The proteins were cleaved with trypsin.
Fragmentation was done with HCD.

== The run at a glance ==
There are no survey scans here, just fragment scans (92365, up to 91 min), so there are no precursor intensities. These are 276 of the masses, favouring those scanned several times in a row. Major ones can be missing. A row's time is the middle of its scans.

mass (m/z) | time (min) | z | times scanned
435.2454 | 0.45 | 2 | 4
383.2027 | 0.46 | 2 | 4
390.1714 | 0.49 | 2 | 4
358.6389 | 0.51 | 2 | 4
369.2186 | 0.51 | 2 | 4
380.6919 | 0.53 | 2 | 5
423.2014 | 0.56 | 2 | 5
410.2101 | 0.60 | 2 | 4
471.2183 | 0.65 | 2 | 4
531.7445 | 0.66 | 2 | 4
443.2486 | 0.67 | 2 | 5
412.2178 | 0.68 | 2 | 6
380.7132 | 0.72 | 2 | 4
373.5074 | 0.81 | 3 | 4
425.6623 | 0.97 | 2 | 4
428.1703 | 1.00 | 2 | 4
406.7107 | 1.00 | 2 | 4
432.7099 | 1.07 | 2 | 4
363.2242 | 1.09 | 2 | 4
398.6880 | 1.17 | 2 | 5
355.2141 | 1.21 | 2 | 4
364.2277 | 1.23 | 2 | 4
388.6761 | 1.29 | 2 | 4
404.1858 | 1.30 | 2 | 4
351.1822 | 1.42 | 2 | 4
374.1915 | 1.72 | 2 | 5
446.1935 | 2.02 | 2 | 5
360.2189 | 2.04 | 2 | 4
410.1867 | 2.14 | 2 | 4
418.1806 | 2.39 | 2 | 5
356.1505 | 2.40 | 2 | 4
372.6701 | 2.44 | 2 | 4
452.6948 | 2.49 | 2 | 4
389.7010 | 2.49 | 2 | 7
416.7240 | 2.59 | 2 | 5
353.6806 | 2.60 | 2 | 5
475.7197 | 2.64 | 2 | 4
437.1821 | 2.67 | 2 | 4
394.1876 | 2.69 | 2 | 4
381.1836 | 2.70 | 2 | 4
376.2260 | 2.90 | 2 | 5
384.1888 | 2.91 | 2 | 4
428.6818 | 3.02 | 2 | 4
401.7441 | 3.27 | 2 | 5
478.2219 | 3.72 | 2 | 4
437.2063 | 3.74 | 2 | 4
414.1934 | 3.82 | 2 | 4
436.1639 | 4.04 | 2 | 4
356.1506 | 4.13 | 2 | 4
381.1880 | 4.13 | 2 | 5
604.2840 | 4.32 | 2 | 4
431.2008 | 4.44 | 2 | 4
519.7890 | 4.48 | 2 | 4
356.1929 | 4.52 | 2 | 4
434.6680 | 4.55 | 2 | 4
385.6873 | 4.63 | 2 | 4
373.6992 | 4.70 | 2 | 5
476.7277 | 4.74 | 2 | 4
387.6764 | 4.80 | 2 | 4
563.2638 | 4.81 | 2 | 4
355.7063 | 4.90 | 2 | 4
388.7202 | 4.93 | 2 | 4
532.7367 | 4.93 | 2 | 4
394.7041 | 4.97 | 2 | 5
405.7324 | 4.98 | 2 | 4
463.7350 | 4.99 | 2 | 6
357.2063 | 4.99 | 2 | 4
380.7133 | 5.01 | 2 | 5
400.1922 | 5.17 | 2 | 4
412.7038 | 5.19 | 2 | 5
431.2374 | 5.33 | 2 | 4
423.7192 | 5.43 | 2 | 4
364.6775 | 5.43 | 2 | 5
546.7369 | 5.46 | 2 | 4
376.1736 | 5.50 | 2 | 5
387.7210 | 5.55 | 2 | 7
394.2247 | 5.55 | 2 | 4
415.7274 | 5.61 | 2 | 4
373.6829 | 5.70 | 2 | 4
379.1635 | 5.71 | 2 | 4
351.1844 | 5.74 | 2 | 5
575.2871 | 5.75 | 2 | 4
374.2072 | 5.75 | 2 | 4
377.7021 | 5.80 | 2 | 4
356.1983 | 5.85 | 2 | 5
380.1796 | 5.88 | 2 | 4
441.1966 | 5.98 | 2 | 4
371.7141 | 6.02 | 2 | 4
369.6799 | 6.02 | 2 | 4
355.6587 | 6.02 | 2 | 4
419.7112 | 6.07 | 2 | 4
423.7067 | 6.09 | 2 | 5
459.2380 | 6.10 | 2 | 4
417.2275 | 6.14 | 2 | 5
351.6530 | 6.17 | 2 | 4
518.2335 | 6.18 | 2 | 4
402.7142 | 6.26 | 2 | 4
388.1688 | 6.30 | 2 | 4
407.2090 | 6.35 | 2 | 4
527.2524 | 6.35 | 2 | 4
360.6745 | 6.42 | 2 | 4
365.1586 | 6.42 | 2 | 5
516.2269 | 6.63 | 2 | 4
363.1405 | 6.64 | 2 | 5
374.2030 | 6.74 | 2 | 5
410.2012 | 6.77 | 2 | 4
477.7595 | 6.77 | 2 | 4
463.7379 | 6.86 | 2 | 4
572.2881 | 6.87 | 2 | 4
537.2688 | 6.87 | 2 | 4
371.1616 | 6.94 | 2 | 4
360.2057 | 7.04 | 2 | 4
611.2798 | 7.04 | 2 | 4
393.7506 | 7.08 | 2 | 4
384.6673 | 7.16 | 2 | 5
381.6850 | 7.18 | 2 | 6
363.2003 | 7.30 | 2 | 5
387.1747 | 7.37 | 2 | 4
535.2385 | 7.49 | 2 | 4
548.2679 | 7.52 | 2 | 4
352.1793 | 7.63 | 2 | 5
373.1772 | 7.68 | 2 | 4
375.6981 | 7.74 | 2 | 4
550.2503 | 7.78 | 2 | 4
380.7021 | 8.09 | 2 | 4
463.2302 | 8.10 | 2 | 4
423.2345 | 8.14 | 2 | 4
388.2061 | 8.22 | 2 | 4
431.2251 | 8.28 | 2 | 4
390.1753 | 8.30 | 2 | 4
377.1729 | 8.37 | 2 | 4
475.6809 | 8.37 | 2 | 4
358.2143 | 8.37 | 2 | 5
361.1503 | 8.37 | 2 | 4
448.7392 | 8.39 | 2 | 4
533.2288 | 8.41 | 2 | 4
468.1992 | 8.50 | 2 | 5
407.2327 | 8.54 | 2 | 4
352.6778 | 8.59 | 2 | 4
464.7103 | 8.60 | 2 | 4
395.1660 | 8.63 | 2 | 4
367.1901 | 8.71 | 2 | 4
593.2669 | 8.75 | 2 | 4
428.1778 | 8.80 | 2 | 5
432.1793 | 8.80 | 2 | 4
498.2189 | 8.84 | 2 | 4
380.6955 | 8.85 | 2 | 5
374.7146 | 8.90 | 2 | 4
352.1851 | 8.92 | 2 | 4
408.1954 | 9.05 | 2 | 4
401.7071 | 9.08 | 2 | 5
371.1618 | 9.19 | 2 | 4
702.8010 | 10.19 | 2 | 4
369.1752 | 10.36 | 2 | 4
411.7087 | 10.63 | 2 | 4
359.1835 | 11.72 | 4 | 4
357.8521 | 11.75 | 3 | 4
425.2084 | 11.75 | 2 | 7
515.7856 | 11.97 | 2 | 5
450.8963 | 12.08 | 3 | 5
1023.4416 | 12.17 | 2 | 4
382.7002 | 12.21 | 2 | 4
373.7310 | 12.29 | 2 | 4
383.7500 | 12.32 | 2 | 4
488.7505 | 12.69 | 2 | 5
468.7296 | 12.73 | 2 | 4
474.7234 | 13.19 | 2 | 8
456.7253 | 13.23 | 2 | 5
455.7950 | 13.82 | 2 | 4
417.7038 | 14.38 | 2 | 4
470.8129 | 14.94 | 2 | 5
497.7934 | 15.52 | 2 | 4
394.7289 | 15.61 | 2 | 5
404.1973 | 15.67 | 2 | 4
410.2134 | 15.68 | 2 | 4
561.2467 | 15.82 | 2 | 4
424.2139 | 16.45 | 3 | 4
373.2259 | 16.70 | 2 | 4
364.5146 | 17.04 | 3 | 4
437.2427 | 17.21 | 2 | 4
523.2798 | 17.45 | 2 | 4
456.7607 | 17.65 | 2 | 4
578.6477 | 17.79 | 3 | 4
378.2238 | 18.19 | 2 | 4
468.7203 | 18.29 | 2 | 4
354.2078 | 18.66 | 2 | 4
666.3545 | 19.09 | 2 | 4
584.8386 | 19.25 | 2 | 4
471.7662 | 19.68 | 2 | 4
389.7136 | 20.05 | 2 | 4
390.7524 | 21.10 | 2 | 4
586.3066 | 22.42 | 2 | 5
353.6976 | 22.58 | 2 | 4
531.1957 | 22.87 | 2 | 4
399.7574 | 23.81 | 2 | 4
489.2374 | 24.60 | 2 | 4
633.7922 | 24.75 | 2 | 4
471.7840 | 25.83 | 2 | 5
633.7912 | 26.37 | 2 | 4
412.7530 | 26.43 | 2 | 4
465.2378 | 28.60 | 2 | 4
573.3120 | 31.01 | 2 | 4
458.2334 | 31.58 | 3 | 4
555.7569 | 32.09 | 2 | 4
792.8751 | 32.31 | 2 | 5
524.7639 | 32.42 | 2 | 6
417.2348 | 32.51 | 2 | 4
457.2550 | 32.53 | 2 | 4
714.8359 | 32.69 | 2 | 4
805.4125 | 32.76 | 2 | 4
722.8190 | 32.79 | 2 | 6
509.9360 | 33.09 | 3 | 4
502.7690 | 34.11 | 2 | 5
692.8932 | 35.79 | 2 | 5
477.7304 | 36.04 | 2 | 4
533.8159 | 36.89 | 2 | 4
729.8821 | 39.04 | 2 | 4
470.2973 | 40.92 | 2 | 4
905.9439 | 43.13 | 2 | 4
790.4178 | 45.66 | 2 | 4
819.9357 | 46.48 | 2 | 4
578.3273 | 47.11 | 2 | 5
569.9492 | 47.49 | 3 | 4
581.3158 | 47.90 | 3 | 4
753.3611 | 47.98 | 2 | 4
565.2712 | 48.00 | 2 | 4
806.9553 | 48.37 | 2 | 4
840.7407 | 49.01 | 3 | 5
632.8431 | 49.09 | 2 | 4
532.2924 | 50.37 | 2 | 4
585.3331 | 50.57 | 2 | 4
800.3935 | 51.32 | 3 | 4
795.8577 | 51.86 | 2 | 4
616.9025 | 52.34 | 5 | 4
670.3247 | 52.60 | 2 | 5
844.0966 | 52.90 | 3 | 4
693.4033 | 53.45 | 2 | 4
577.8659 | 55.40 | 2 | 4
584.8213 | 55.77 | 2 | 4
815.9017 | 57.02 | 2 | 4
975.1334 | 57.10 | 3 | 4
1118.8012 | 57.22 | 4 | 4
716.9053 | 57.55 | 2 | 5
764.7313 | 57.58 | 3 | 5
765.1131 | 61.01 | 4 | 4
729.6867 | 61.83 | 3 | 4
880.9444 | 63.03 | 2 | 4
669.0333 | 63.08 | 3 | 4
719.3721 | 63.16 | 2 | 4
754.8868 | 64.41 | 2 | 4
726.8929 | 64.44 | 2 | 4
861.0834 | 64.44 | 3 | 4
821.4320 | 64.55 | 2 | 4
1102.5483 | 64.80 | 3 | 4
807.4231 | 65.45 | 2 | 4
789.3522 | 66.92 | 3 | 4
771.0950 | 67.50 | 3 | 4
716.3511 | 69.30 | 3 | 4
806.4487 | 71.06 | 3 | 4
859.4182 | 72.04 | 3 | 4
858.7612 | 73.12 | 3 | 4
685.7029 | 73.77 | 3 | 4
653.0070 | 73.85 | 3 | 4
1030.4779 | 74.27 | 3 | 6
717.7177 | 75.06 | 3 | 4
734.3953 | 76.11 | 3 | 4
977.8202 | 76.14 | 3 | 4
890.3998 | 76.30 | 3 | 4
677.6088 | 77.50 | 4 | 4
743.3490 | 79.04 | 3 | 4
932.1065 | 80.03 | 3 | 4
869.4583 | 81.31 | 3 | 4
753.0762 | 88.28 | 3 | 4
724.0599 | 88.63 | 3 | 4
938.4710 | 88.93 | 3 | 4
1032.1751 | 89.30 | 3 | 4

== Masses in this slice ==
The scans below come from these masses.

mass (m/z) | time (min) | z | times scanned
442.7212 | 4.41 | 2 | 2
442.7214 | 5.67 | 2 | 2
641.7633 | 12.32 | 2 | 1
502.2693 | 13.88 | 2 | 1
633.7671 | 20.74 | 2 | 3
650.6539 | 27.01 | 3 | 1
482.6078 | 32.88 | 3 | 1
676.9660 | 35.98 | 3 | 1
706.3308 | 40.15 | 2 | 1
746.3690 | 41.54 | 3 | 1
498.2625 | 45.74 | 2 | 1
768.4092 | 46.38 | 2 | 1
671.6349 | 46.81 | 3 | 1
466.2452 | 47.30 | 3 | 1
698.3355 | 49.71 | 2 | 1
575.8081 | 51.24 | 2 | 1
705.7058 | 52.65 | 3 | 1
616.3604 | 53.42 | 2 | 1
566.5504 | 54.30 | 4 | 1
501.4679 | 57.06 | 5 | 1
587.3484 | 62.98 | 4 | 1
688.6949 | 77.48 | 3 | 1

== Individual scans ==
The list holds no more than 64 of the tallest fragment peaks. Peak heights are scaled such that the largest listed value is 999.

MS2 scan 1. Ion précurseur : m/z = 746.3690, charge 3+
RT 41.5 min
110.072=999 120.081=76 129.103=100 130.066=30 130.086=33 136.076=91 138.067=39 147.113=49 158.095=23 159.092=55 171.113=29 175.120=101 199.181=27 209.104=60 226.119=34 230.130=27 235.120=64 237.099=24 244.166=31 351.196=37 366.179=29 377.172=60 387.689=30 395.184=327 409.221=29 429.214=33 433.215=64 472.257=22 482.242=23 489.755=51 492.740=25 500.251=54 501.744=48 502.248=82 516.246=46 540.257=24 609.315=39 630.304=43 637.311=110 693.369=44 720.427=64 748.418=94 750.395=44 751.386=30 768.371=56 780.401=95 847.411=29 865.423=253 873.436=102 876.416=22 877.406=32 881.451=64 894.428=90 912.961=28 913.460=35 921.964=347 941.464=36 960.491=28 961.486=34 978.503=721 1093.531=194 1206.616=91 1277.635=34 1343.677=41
Peak assignments: 175.120: y1, 409.221: y3, 693.369: y6, 978.503: y9, 489.755: y9(2+), 1093.531: y10, 1206.616: y11, 1343.677: y12, 873.436: y16(2+), 921.964: y17(2+), 395.184: b3, 894.428: b8, 516.246: b9(2+), 630.304: b11(2+), 158.095: y1-17, 960.491: y9-18, 912.961: y17-18(2+), 377.172: b3-18, 876.416: b8-18, 230.130: a2, 209.104: internal AH, 235.120: internal HP, 366.179: internal HLD, 429.214: internal PPFS, 500.251: internal PPFSA, 540.257: internal PFSAH, 637.311: internal PPFSAH, 110.072: immonium H, 120.081: immonium F, 136.076: immonium Y, 159.092: immonium W, 913.460: y17-18(2+)+i
Hits:
#1 WAHPPFSAHLDP[Oxidation]ATGNIYAR - outside chance

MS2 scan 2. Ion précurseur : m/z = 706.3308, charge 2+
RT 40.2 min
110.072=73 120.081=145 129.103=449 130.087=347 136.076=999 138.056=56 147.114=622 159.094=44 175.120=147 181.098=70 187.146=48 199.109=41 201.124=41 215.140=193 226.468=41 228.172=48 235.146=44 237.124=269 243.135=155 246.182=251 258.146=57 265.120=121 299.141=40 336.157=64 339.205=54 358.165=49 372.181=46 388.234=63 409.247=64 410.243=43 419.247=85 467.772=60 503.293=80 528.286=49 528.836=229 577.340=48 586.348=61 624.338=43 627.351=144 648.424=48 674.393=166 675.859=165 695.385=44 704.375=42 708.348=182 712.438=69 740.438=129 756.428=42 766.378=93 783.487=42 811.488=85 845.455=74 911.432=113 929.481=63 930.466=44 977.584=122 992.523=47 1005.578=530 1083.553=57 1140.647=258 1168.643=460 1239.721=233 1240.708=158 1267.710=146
Peak assignments: 147.114: y1, 624.338: y5, 929.481: y8, 265.120: b2, 336.157: b3, 129.103: y1-18, 130.087: y1-17, 1083.553: y10-64, 237.124: a2, 120.081: immonium F, 136.076: immonium Y
Hits:
#1 TYAM[Oxidation]SFASNYLK - secure

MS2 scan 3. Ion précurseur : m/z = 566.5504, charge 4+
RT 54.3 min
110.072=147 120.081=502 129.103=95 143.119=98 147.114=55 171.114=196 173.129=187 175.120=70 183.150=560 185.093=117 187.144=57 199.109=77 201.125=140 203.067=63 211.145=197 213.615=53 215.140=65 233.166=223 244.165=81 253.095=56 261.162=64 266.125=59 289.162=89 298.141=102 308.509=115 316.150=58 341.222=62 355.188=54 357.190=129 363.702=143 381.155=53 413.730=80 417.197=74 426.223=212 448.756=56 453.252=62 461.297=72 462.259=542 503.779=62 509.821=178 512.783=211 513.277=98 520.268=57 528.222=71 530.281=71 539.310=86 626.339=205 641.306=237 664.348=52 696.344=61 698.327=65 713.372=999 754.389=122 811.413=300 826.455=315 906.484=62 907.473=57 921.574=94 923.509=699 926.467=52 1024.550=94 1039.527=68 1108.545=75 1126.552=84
Peak assignments: 175.120: y1, 289.162: y2, 426.223: y3, 213.615: y3(2+), 539.310: y4, 626.339: y5, 713.372: y6, 357.190: y6(2+), 826.455: y7, 413.730: y7(2+), 923.509: y8, 462.259: y8(2+), 308.509: y8(3+), 1024.550: y9, 512.783: y9(2+), 261.162: b2, 641.306: b5, 754.389: b6, 811.413: b7, 1039.527: b9, 520.268: b9(2+), 1126.552: b10, 696.344: y6-17, 453.252: y8-18(2+), 503.779: y9-18(2+), 906.484: b8-18, 907.473: b8-17, 1108.545: b10-18, 233.166: a2, 143.119: internal LG-28, 171.114: internal LG, 173.129: internal SL-28, 183.150: internal PI-28, 187.144: internal LT-28, 199.109: internal TP, 201.125: internal SL, 203.067: internal DS, 211.145: internal PI, 215.140: internal LT, 253.095: internal DH, 266.125: internal HQ, 298.141: internal LDS-18, 316.150: internal LDS, 381.155: internal DHQ, 417.197: internal DSLT, 528.222: internal FDHQ, 110.072: immonium H, 120.081: immonium F
Hits:
#1 LFDHQLGLDSLTPISSIHNR - secure

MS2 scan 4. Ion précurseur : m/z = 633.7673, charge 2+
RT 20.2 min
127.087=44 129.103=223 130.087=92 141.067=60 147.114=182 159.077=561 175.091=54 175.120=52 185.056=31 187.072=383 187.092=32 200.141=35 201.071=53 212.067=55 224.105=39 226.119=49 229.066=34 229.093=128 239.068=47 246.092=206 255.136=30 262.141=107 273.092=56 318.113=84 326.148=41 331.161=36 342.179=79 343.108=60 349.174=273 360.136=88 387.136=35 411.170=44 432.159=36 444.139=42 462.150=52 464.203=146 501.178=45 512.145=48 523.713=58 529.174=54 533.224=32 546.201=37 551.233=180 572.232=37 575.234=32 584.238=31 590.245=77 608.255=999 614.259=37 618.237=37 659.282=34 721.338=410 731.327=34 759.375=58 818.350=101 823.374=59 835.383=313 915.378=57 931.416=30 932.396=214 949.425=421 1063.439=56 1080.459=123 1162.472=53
Peak assignments: 147.114: y1, 262.141: y2, 349.174: y3, 464.203: y4, 551.233: y5, 608.255: y6, 721.338: y7, 835.383: y8, 949.425: y9, 1080.459: y10, 187.072: b2, 318.113: b3, 432.159: b4, 546.201: b5, 659.282: b6, 129.103: y1-18, 130.087: y1-17, 331.161: y3-18, 533.224: y5-18, 590.245: y6-18, 818.350: y8-17, 931.416: y9-18, 932.396: y9-17, 1063.439: y10-17, 529.174: b5-17, 159.077: a2, 229.093: internal NN, 246.092: internal MN, 342.179: internal NNL, 360.136: internal MNN
Hits:
#1 DAMNNLGSDSDK - secure

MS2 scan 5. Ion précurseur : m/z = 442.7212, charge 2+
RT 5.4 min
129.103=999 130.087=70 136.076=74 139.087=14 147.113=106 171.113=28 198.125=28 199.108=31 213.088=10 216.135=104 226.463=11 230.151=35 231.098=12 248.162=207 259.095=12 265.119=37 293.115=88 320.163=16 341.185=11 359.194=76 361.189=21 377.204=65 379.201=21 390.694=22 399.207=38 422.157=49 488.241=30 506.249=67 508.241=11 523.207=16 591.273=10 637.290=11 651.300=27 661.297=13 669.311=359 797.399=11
Peak assignments: 147.113: y1, 248.162: y2, 377.204: y3, 506.249: y4, 669.311: y5, 797.399: y6, 399.207: y6(2+), 216.135: b2, 379.201: b3, 508.241: b4, 637.290: b5, 129.103: y1-18, 130.087: y1-17, 230.151: y2-18, 359.194: y3-18, 488.241: y4-18, 651.300: y5-18, 390.694: y6-17(2+), 198.125: b2-18, 199.108: b2-17, 361.189: b3-18, 213.088: internal ET-18, 231.098: internal ET, 259.095: internal EE, 265.119: internal YE-28, 293.115: internal YE, 422.157: internal YEE, 523.207: internal YEET, 136.076: immonium Y
Hits:
#1 SKYEETK - secure

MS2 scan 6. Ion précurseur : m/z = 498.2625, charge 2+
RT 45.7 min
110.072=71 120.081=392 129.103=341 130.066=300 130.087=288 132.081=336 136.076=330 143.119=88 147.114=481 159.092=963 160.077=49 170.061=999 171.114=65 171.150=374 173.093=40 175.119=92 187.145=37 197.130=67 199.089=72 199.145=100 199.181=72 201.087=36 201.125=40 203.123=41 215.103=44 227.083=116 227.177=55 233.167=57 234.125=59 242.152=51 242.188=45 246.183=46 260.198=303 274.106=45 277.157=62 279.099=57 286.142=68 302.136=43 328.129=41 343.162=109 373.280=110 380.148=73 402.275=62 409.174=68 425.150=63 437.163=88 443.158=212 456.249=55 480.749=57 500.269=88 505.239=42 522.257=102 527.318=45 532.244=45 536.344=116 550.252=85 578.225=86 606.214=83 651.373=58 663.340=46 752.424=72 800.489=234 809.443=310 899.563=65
Peak assignments: 147.114: y1, 260.198: y2, 373.280: y3, 536.344: y4, 651.373: y5, 752.424: y6, 809.443: y7, 129.103: y1-18, 130.087: y1-17, 242.188: y2-18, 274.106: internal GTD, 380.148: internal TDY, 136.076: immonium Y, 159.092: immonium W
Hits:
#1 WGTDYLLK - secure

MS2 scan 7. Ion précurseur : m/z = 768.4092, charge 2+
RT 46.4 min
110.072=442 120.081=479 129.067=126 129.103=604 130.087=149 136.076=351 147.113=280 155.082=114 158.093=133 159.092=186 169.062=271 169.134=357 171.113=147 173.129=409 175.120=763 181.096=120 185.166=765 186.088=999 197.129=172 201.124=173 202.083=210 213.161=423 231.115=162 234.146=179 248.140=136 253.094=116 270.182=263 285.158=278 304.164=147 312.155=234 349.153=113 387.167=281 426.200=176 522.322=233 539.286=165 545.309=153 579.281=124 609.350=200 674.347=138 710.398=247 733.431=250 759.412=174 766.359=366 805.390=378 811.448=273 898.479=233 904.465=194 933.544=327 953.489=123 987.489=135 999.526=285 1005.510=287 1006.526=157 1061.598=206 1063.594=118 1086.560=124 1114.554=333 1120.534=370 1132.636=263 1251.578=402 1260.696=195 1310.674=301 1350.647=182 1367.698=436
Peak assignments: 175.120: y1, 733.431: y7, 933.544: y9, 1061.598: y10, 1132.636: y11, 1260.696: y12, 158.093: y1-17, 387.167: b3-17, 248.140: a2, 759.412: p-18(2+), 120.081: immonium F
Hits:
#1 QFQAQSISIITGSR - favoured

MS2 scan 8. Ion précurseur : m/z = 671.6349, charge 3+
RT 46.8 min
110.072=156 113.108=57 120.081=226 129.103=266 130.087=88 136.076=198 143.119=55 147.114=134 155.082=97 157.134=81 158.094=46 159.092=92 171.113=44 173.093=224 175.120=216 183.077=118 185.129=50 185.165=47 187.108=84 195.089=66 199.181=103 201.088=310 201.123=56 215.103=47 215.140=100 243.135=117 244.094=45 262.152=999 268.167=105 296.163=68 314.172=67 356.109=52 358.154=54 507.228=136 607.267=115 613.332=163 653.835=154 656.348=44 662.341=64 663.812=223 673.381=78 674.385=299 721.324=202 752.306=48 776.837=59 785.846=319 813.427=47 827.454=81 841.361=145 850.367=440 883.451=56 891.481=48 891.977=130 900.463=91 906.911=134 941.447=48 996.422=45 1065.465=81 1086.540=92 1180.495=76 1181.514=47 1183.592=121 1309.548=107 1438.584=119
Peak assignments: 175.120: y1, 262.152: y2, 507.228: y8(2+), 607.267: y10(2+), 663.812: y11(2+), 721.324: y12(2+), 785.846: y13(2+), 850.367: y14(2+), 906.911: y15(2+), 201.088: b2, 314.172: b3, 158.094: y1-17, 996.422: y8-17, 776.837: y13-18(2+), 841.361: y14-18(2+), 183.077: b2-18, 296.163: b3-18, 173.093: a2, 157.134: internal AI-28, 185.129: internal AI, 215.140: internal IE-28, 243.135: internal IE, 136.076: immonium Y
Hits:
#1 EAIEEDLAEGYREMDSR - secure

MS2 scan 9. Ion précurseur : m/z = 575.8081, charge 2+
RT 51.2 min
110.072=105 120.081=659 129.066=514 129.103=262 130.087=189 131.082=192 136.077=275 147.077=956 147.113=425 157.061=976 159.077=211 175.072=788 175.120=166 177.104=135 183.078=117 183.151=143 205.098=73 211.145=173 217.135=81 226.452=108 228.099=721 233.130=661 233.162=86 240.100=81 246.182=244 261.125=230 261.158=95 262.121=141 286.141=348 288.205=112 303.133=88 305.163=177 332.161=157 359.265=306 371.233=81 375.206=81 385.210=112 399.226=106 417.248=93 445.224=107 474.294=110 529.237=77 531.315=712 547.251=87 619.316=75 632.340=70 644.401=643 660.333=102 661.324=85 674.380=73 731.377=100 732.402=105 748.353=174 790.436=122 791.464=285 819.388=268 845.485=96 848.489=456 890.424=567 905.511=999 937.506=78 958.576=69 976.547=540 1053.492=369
Peak assignments: 147.113: y1, 246.182: y2, 359.265: y3, 474.294: y4, 531.315: y5, 644.401: y6, 791.464: y7, 848.489: y8, 905.511: y9, 976.547: y10, 175.072: b2, 303.133: b4, 129.103: y1-18, 130.087: y1-17, 157.061: b2-18, 228.099: b3-18, 147.077: a2, 129.066: internal AG, 131.082: internal SA-28, 159.077: internal SA, 177.104: internal GF-28, 205.098: internal GF, 262.121: internal GGF, 286.141: internal LGD, 375.206: internal GGFL, 385.210: internal GDLV, 399.226: internal LGDL, 120.081: immonium F
Hits:
#1 SSAGGFLGDLVK - favoured
#2 SSAGGFLGDIVK - outside chance
I/L variants: identical fragment masses.

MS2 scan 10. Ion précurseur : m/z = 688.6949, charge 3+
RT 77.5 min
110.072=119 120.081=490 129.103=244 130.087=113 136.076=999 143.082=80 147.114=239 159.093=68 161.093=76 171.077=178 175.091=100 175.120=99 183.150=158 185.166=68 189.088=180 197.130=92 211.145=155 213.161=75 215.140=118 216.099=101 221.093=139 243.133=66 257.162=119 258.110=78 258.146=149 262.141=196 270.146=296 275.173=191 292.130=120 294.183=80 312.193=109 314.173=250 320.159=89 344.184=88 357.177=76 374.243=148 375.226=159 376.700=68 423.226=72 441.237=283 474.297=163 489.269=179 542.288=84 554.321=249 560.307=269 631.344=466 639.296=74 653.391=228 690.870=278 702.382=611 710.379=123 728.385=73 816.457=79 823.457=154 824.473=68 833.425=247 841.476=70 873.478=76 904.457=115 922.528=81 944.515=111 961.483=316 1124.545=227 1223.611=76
Peak assignments: 147.114: y1, 275.173: y2, 374.243: y3, 489.269: y4, 560.307: y5, 631.344: y6, 702.382: y7, 833.425: y8, 904.457: y9, 961.483: y10, 1124.545: y11, 1223.611: y12, 189.088: b2, 728.385: b7, 841.476: b8, 129.103: y1-18, 130.087: y1-17, 257.162: y2-18, 258.146: y2-17, 171.077: b2-18, 710.379: b7-18, 823.457: b8-18, 922.528: b9-18, 161.093: a2, 143.082: internal AA, 183.150: internal IP-28, 185.166: internal IV-28, 197.130: internal PV, 211.145: internal IP, 213.161: internal IV, 221.093: internal YG, 258.110: internal AAD, 292.130: internal YGA, 320.159: internal VYG, 344.184: internal TEI, 357.177: internal AADV, 136.076: immonium Y
Hits:
#1 TSIPVTEIVYGAMAAADVQK - secure

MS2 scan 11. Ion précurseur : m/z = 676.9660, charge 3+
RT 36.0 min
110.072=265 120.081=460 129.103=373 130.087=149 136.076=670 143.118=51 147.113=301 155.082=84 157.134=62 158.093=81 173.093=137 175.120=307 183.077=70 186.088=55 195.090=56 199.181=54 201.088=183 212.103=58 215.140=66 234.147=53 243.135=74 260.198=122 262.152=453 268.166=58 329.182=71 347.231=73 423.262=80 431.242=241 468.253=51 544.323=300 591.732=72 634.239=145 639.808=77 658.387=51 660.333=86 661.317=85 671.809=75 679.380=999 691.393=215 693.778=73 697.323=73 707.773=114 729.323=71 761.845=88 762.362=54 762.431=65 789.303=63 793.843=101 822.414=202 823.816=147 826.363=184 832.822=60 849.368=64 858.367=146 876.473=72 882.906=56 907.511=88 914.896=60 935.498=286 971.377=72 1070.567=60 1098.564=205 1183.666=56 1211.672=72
Compared with scan 8, the neutral mass is about 15.99 Da heavier. The peaks in common include scan 8's b2, y1 and y2. Shifted by that mass, divided by the ion's charge: that scan's y11(2+) to 671.809, y12(2+) to 729.323, y13(2+) to 793.843, y14(2+) to 858.367.
Peak assignments: 175.120: y1, 262.152: y2, 671.809: y11(2+), 729.323: y12(2+), 793.843: y13(2+), 858.367: y14(2+), 201.088: b2, 158.093: y1-17, 639.808: y11-64(2+), 697.323: y12-64(2+), 761.845: y13-64(2+), 826.363: y14-64(2+), 849.368: y14-18(2+), 183.077: b2-18, 173.093: a2, 136.076: immonium Y
Hits:
#1 EAIEEDLAEGYREM[Oxidation]DSR - probable

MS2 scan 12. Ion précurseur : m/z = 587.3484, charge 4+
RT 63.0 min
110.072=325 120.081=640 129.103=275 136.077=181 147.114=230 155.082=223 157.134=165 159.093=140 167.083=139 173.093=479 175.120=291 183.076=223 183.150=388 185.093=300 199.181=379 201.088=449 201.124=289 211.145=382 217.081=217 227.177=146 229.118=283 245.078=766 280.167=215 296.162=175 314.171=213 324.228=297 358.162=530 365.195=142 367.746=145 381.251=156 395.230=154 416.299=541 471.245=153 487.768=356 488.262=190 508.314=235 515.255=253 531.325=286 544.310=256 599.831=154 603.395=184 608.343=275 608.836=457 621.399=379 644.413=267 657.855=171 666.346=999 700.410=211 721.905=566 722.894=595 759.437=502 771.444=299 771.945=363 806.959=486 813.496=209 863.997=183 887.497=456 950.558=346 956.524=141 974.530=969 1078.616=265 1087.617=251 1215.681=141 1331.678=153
Peak assignments: 175.120: y1, 700.410: y6, 813.496: y7, 950.558: y8, 1078.616: y9, 1215.681: y10, 608.343: y10(2+), 721.905: y13(2+), 771.444: y14(2+), 806.959: y15(2+), 185.093: b2, 395.230: b4, 508.314: b5, 621.399: b6, 599.831: y10-17(2+), 167.083: b2-18, 280.167: b3-18, 603.395: b6-18, 324.228: internal IPI, 365.195: internal VHQ, 110.072: immonium H, 771.945: y14(2+)+i
Hits:
#1 PSIPILLAVGAVHQHLIQNGLR - secure

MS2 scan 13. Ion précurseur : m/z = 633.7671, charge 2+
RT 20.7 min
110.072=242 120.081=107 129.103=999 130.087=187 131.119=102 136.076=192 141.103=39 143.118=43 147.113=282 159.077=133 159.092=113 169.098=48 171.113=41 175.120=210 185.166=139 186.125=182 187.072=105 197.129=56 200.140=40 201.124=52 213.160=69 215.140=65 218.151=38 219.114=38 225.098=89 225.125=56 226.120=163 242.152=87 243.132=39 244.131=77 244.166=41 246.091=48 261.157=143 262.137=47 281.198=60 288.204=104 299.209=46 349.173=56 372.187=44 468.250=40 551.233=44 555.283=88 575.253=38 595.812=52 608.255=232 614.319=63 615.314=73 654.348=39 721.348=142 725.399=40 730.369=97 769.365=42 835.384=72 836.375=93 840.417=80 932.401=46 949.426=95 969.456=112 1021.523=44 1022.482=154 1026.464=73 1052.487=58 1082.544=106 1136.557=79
Same precursor as scan 4. Recurring here: scan 4's b2, y1, y3, y5, y6, y8 and y9.
Peak assignments: 147.113: y1, 349.173: y3, 551.233: y5, 608.255: y6, 835.384: y8, 949.426: y9, 187.072: b2, 129.103: y1-18, 130.087: y1-17, 244.131: y2-18, 932.401: y9-17, 159.077: a2, 372.187: internal NLGS
Hits:
#1 DAMNNLGSDSDK - secure
Probable second peptide in the scan: GKLEDAVSYGTK (2+), giving 186.125: b2, 299.209: b3, 468.250: y4, 555.283: y5, 614.319: b6, 654.348: y6, 840.417: y8, 969.456: y9, 1082.544: y10

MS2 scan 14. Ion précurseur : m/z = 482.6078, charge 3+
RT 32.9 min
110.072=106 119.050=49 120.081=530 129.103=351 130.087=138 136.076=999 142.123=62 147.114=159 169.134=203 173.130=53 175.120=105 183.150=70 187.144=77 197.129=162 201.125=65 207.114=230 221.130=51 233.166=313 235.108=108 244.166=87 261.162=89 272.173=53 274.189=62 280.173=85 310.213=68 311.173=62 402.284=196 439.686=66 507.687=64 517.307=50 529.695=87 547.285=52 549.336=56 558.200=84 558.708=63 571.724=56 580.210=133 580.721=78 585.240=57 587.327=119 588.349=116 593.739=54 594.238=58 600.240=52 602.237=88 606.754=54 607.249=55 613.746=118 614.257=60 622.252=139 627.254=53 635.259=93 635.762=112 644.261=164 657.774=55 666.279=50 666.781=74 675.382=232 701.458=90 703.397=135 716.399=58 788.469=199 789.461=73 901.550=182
Peak assignments: 147.114: y1, 402.284: y3, 517.307: y4, 588.349: y5, 675.382: y6, 788.469: y7, 901.550: y8, 549.336: y10(2+), 235.108: b2, 129.103: y1-18, 130.087: y1-17, 207.114: a2, 310.213: internal PVL, 311.173: internal NPV, 136.076: immonium Y
Hits:
#1 YANPVLLSADVRK - secure

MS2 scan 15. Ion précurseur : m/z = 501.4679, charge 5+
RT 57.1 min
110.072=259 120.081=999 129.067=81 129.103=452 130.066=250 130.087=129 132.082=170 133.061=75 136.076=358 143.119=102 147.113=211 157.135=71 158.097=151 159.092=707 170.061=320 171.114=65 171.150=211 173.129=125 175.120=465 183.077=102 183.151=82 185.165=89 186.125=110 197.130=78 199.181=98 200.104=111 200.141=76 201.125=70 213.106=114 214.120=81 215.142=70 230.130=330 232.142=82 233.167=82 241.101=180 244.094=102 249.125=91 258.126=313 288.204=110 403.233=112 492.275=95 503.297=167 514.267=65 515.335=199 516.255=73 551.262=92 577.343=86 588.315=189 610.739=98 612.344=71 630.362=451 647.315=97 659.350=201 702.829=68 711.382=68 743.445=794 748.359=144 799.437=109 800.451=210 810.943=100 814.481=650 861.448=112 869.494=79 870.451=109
Peak assignments: 175.120: y1, 232.142: y2, 647.315: y5, 748.359: y6, 861.448: y7, 711.382: y12(2+), 810.943: y14(2+), 200.104: b2, 183.077: b2-17, 869.494: b16-18(2+), 110.072: immonium H, 120.081: immonium F
Hits:
#1 AQEELVNVAKEFGVKLTMFHGR - probable

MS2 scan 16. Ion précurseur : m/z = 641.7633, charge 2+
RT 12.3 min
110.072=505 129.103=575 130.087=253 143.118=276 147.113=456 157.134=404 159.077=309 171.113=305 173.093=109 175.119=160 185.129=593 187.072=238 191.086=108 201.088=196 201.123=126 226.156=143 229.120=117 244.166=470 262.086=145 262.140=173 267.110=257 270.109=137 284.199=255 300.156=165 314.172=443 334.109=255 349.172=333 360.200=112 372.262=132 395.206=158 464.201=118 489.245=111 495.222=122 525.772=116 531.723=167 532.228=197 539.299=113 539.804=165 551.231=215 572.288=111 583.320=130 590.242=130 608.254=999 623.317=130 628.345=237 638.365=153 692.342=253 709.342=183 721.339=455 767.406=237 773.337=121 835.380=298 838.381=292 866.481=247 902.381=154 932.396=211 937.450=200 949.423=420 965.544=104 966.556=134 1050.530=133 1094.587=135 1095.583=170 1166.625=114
Against scan 4, the neutral mass is about 15.99 Da heavier. Shared peaks include scan 4's y2, y3, y4, y5, y6, y7, y8 and y9. Shifted by that mass: that scan's b3 to 334.109.
Peak assignments: 147.113: y1, 262.140: y2, 349.172: y3, 464.201: y4, 551.231: y5, 608.254: y6, 721.339: y7, 835.380: y8, 949.423: y9, 187.072: b2, 334.109: b3, 129.103: y1-18, 130.087: y1-17, 590.242: y6-18, 932.396: y9-17, 270.109: b3-64, 159.077: a2
Hits:
#1 DAM[Oxidation]NNLGSDSDK - secure

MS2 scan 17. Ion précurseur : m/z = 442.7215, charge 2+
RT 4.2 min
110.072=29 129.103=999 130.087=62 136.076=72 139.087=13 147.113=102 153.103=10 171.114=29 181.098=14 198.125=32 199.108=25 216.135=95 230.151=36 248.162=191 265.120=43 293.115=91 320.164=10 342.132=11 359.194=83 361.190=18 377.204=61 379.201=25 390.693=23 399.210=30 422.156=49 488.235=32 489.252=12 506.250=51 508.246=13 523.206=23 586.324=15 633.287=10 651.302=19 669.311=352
Same precursor as scan 5. The peaks in common include that scan's b3, b4, y1, y2, y3, y4, y5 and y6(2+).
Peak assignments: 147.113: y1, 248.162: y2, 377.204: y3, 506.250: y4, 669.311: y5, 399.210: y6(2+), 216.135: b2, 379.201: b3, 508.246: b4, 129.103: y1-18, 130.087: y1-17, 230.151: y2-18, 359.194: y3-18, 488.235: y4-18, 651.302: y5-18, 390.693: y6-17(2+), 198.125: b2-18, 199.108: b2-17, 361.190: b3-18, 265.120: internal YE-28, 293.115: internal YE, 422.156: internal YEE, 523.206: internal YEET, 136.076: immonium Y
Hits:
#1 SKYEETK - secure

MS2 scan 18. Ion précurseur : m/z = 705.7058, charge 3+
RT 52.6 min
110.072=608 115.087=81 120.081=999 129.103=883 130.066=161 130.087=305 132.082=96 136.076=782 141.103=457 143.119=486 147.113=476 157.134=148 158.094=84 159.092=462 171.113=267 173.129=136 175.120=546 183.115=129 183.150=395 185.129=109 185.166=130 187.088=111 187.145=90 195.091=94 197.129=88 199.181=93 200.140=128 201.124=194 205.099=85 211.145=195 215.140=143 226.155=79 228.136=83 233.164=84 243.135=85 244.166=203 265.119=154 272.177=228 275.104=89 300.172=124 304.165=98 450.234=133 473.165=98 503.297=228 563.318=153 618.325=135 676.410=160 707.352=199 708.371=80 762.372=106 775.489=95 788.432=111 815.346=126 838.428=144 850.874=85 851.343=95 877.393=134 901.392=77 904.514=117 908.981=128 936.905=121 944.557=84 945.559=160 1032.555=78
Peak assignments: 175.120: y1, 450.234: y4, 563.318: y5, 676.410: y6, 904.514: y8, 228.136: b2, 158.094: y1-17, 708.371: y13-18(2+), 200.140: a2
Hits:
#1 QVLGGNLASDQQEVLLSSTR - probable

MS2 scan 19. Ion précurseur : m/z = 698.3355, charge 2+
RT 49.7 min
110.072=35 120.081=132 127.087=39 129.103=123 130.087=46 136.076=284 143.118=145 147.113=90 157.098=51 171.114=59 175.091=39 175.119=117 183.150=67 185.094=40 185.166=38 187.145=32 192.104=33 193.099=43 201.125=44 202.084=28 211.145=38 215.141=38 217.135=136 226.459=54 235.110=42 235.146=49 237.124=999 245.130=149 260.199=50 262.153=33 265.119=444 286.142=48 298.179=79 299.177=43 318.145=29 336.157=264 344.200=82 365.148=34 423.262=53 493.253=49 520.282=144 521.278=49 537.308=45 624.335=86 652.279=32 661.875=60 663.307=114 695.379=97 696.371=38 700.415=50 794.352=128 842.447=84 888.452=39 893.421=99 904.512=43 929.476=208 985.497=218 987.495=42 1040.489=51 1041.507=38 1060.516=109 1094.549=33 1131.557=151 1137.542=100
Compared with scan 2, this peptide measures about 15.99 Da lighter. Recurring here: scan 2's b2, b3, y1, y5 and y8.
Peak assignments: 147.113: y1, 260.199: y2, 423.262: y3, 537.308: y4, 624.335: y5, 695.379: y6, 842.447: y7, 929.476: y8, 1060.516: y9, 1131.557: y10, 265.119: b2, 336.157: b3, 129.103: y1-18, 130.087: y1-17, 520.282: y4-17, 318.145: b3-18, 237.124: a2, 202.084: internal SN, 235.110: internal YA, 365.148: internal SNY, 120.081: immonium F, 136.076: immonium Y
Hits:
#1 TYAMSFASNYLK - secure
Probable second peptide in the scan: VGVPFVMGTTGGDR (2+), giving 157.098: b2, 175.119: y1, 663.307: y7, 794.352: y8, 893.421: y9, 1040.489: y10, 1137.542: y11

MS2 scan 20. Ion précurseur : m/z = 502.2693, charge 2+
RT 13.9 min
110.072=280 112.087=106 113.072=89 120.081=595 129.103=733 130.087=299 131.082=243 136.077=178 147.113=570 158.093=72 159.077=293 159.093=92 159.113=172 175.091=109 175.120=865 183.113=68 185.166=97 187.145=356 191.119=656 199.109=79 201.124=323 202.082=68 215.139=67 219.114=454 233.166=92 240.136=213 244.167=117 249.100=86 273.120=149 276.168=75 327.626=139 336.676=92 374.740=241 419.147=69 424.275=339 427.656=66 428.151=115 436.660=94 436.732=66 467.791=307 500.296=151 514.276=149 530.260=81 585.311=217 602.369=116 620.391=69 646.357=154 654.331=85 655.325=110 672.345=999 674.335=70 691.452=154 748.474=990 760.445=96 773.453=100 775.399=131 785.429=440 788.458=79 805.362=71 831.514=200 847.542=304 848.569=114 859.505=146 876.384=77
Peak assignments: 175.120: y1, 276.168: y2, 514.276: y4, 585.311: y5, 672.345: y6, 336.676: y6(2+), 785.429: y7, 219.114: b2, 158.093: y1-17, 654.331: y6-18, 655.325: y6-17, 191.119: a2, 110.072: immonium H, 112.087: immonium R-17, 120.081: immonium F
Hits:
#1 AFISATHTR - secure

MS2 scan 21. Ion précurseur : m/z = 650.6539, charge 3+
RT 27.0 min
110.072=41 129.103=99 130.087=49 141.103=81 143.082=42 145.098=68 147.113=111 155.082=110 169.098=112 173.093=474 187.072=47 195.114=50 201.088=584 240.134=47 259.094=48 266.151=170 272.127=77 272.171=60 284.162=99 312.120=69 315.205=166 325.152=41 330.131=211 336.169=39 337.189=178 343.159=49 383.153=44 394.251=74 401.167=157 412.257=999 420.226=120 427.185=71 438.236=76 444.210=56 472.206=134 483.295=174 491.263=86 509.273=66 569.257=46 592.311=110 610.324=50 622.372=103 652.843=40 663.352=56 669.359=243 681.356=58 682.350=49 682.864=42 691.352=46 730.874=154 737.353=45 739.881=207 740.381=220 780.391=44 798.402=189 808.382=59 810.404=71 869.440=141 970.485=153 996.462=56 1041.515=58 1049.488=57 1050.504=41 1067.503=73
Peak assignments: 147.113: y1, 315.205: y3, 412.257: y4, 483.295: y5, 669.359: y7, 798.402: y8, 869.440: y9, 970.485: y10, 1041.515: y11, 691.352: y15(2+), 739.881: y16(2+), 201.088: b2, 330.131: b3, 401.167: b4, 472.206: b5, 569.257: b6, 737.353: b8, 808.382: b9, 129.103: y1-18, 130.087: y1-17, 780.391: y8-18, 682.350: y15-18(2+), 730.874: y16-18(2+), 312.120: b3-18, 383.153: b4-18, 173.093: a2, 444.210: a5, 141.103: internal AP-28, 143.082: internal AA, 169.098: internal AP, 187.072: internal EG, 195.114: internal PP, 240.134: internal AAP, 259.094: internal EE, 266.151: internal APP, 272.127: internal EAA, 337.189: internal AAPP, 438.236: internal PPAAT, 509.273: internal PPAATA, 740.381: y16(2+)+i
Hits:
#1 AEEAAPPAATATAEGEAPPAK - secure

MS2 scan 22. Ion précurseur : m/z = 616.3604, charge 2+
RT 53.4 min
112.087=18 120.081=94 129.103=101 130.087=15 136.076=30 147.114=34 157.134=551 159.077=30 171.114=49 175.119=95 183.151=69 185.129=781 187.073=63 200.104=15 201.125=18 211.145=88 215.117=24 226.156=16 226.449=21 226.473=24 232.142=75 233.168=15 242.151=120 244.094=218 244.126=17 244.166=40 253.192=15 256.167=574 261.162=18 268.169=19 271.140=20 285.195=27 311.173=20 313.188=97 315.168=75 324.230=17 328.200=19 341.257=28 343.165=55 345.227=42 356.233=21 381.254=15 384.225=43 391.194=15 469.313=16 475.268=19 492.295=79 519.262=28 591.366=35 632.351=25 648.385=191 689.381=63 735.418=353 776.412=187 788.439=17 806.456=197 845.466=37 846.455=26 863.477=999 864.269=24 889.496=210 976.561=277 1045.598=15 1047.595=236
Peak assignments: 175.119: y1, 232.142: y2, 345.227: y3, 492.295: y4, 591.366: y5, 648.385: y6, 735.418: y7, 806.456: y8, 863.477: y9, 976.561: y10, 1047.595: y11, 185.129: b2, 256.167: b3, 215.117: y2-17, 328.200: y3-17, 475.268: y4-17, 788.439: y8-18, 845.466: y9-18, 846.455: y9-17, 157.134: a2, 159.077: internal AS, 171.114: internal LG, 233.168: internal FI-28, 242.151: internal ALG, 261.162: internal FI, 313.188: internal ALGA, 315.168: internal ASGV, 112.087: immonium R-17, 120.081: immonium F
Hits:
#1 ALALGASGVFIGR - secure

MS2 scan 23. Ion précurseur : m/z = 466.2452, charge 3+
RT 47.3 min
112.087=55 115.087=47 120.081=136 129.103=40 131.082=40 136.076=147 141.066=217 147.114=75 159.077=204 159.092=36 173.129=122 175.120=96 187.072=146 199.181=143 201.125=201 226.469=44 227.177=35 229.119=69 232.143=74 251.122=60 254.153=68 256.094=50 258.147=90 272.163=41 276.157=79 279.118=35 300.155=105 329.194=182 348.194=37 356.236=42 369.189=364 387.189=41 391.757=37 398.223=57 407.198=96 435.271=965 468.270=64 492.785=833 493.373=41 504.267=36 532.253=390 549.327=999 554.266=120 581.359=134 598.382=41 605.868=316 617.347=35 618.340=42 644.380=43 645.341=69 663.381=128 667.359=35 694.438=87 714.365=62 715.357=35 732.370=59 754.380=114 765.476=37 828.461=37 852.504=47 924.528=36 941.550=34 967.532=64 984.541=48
Peak assignments: no ion series assigned
Hits: no confident match

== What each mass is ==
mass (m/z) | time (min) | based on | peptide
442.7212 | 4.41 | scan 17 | SKYEETK
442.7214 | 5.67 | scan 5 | SKYEETK
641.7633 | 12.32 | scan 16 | DAM[Oxidation]NNLGSDSDK
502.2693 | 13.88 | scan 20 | AFISATHTR
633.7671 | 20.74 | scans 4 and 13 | DAMNNLGSDSDK
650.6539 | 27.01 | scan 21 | AEEAAPPAATATAEGEAPPAK
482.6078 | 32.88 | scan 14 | YANPVLLSADVRK
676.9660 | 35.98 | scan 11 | EAIEEDLAEGYREM[Oxidation]DSR
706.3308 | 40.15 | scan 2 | TYAM[Oxidation]SFASNYLK
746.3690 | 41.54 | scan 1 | WAHPPFSAHLDP[Oxidation]ATGNIYAR (only a guess)
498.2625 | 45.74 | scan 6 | WGTDYLLK
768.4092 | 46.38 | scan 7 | QFQAQSISIITGSR (uncertain)
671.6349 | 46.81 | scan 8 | EAIEEDLAEGYREMDSR
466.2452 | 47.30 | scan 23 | unassigned
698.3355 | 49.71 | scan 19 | TYAMSFASNYLK
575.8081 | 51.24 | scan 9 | SSAGGFLGDLVK (I or L uncertain)
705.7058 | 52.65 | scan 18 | QVLGGNLASDQQEVLLSSTR
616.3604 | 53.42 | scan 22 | ALALGASGVFIGR
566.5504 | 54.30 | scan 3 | LFDHQLGLDSLTPISSIHNR
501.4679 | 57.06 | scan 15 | AQEELVNVAKEFGVKLTMFHGR
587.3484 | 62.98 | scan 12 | PSIPILLAVGAVHQHLIQNGLR
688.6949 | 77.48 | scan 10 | TSIPVTEIVYGAMAAADVQK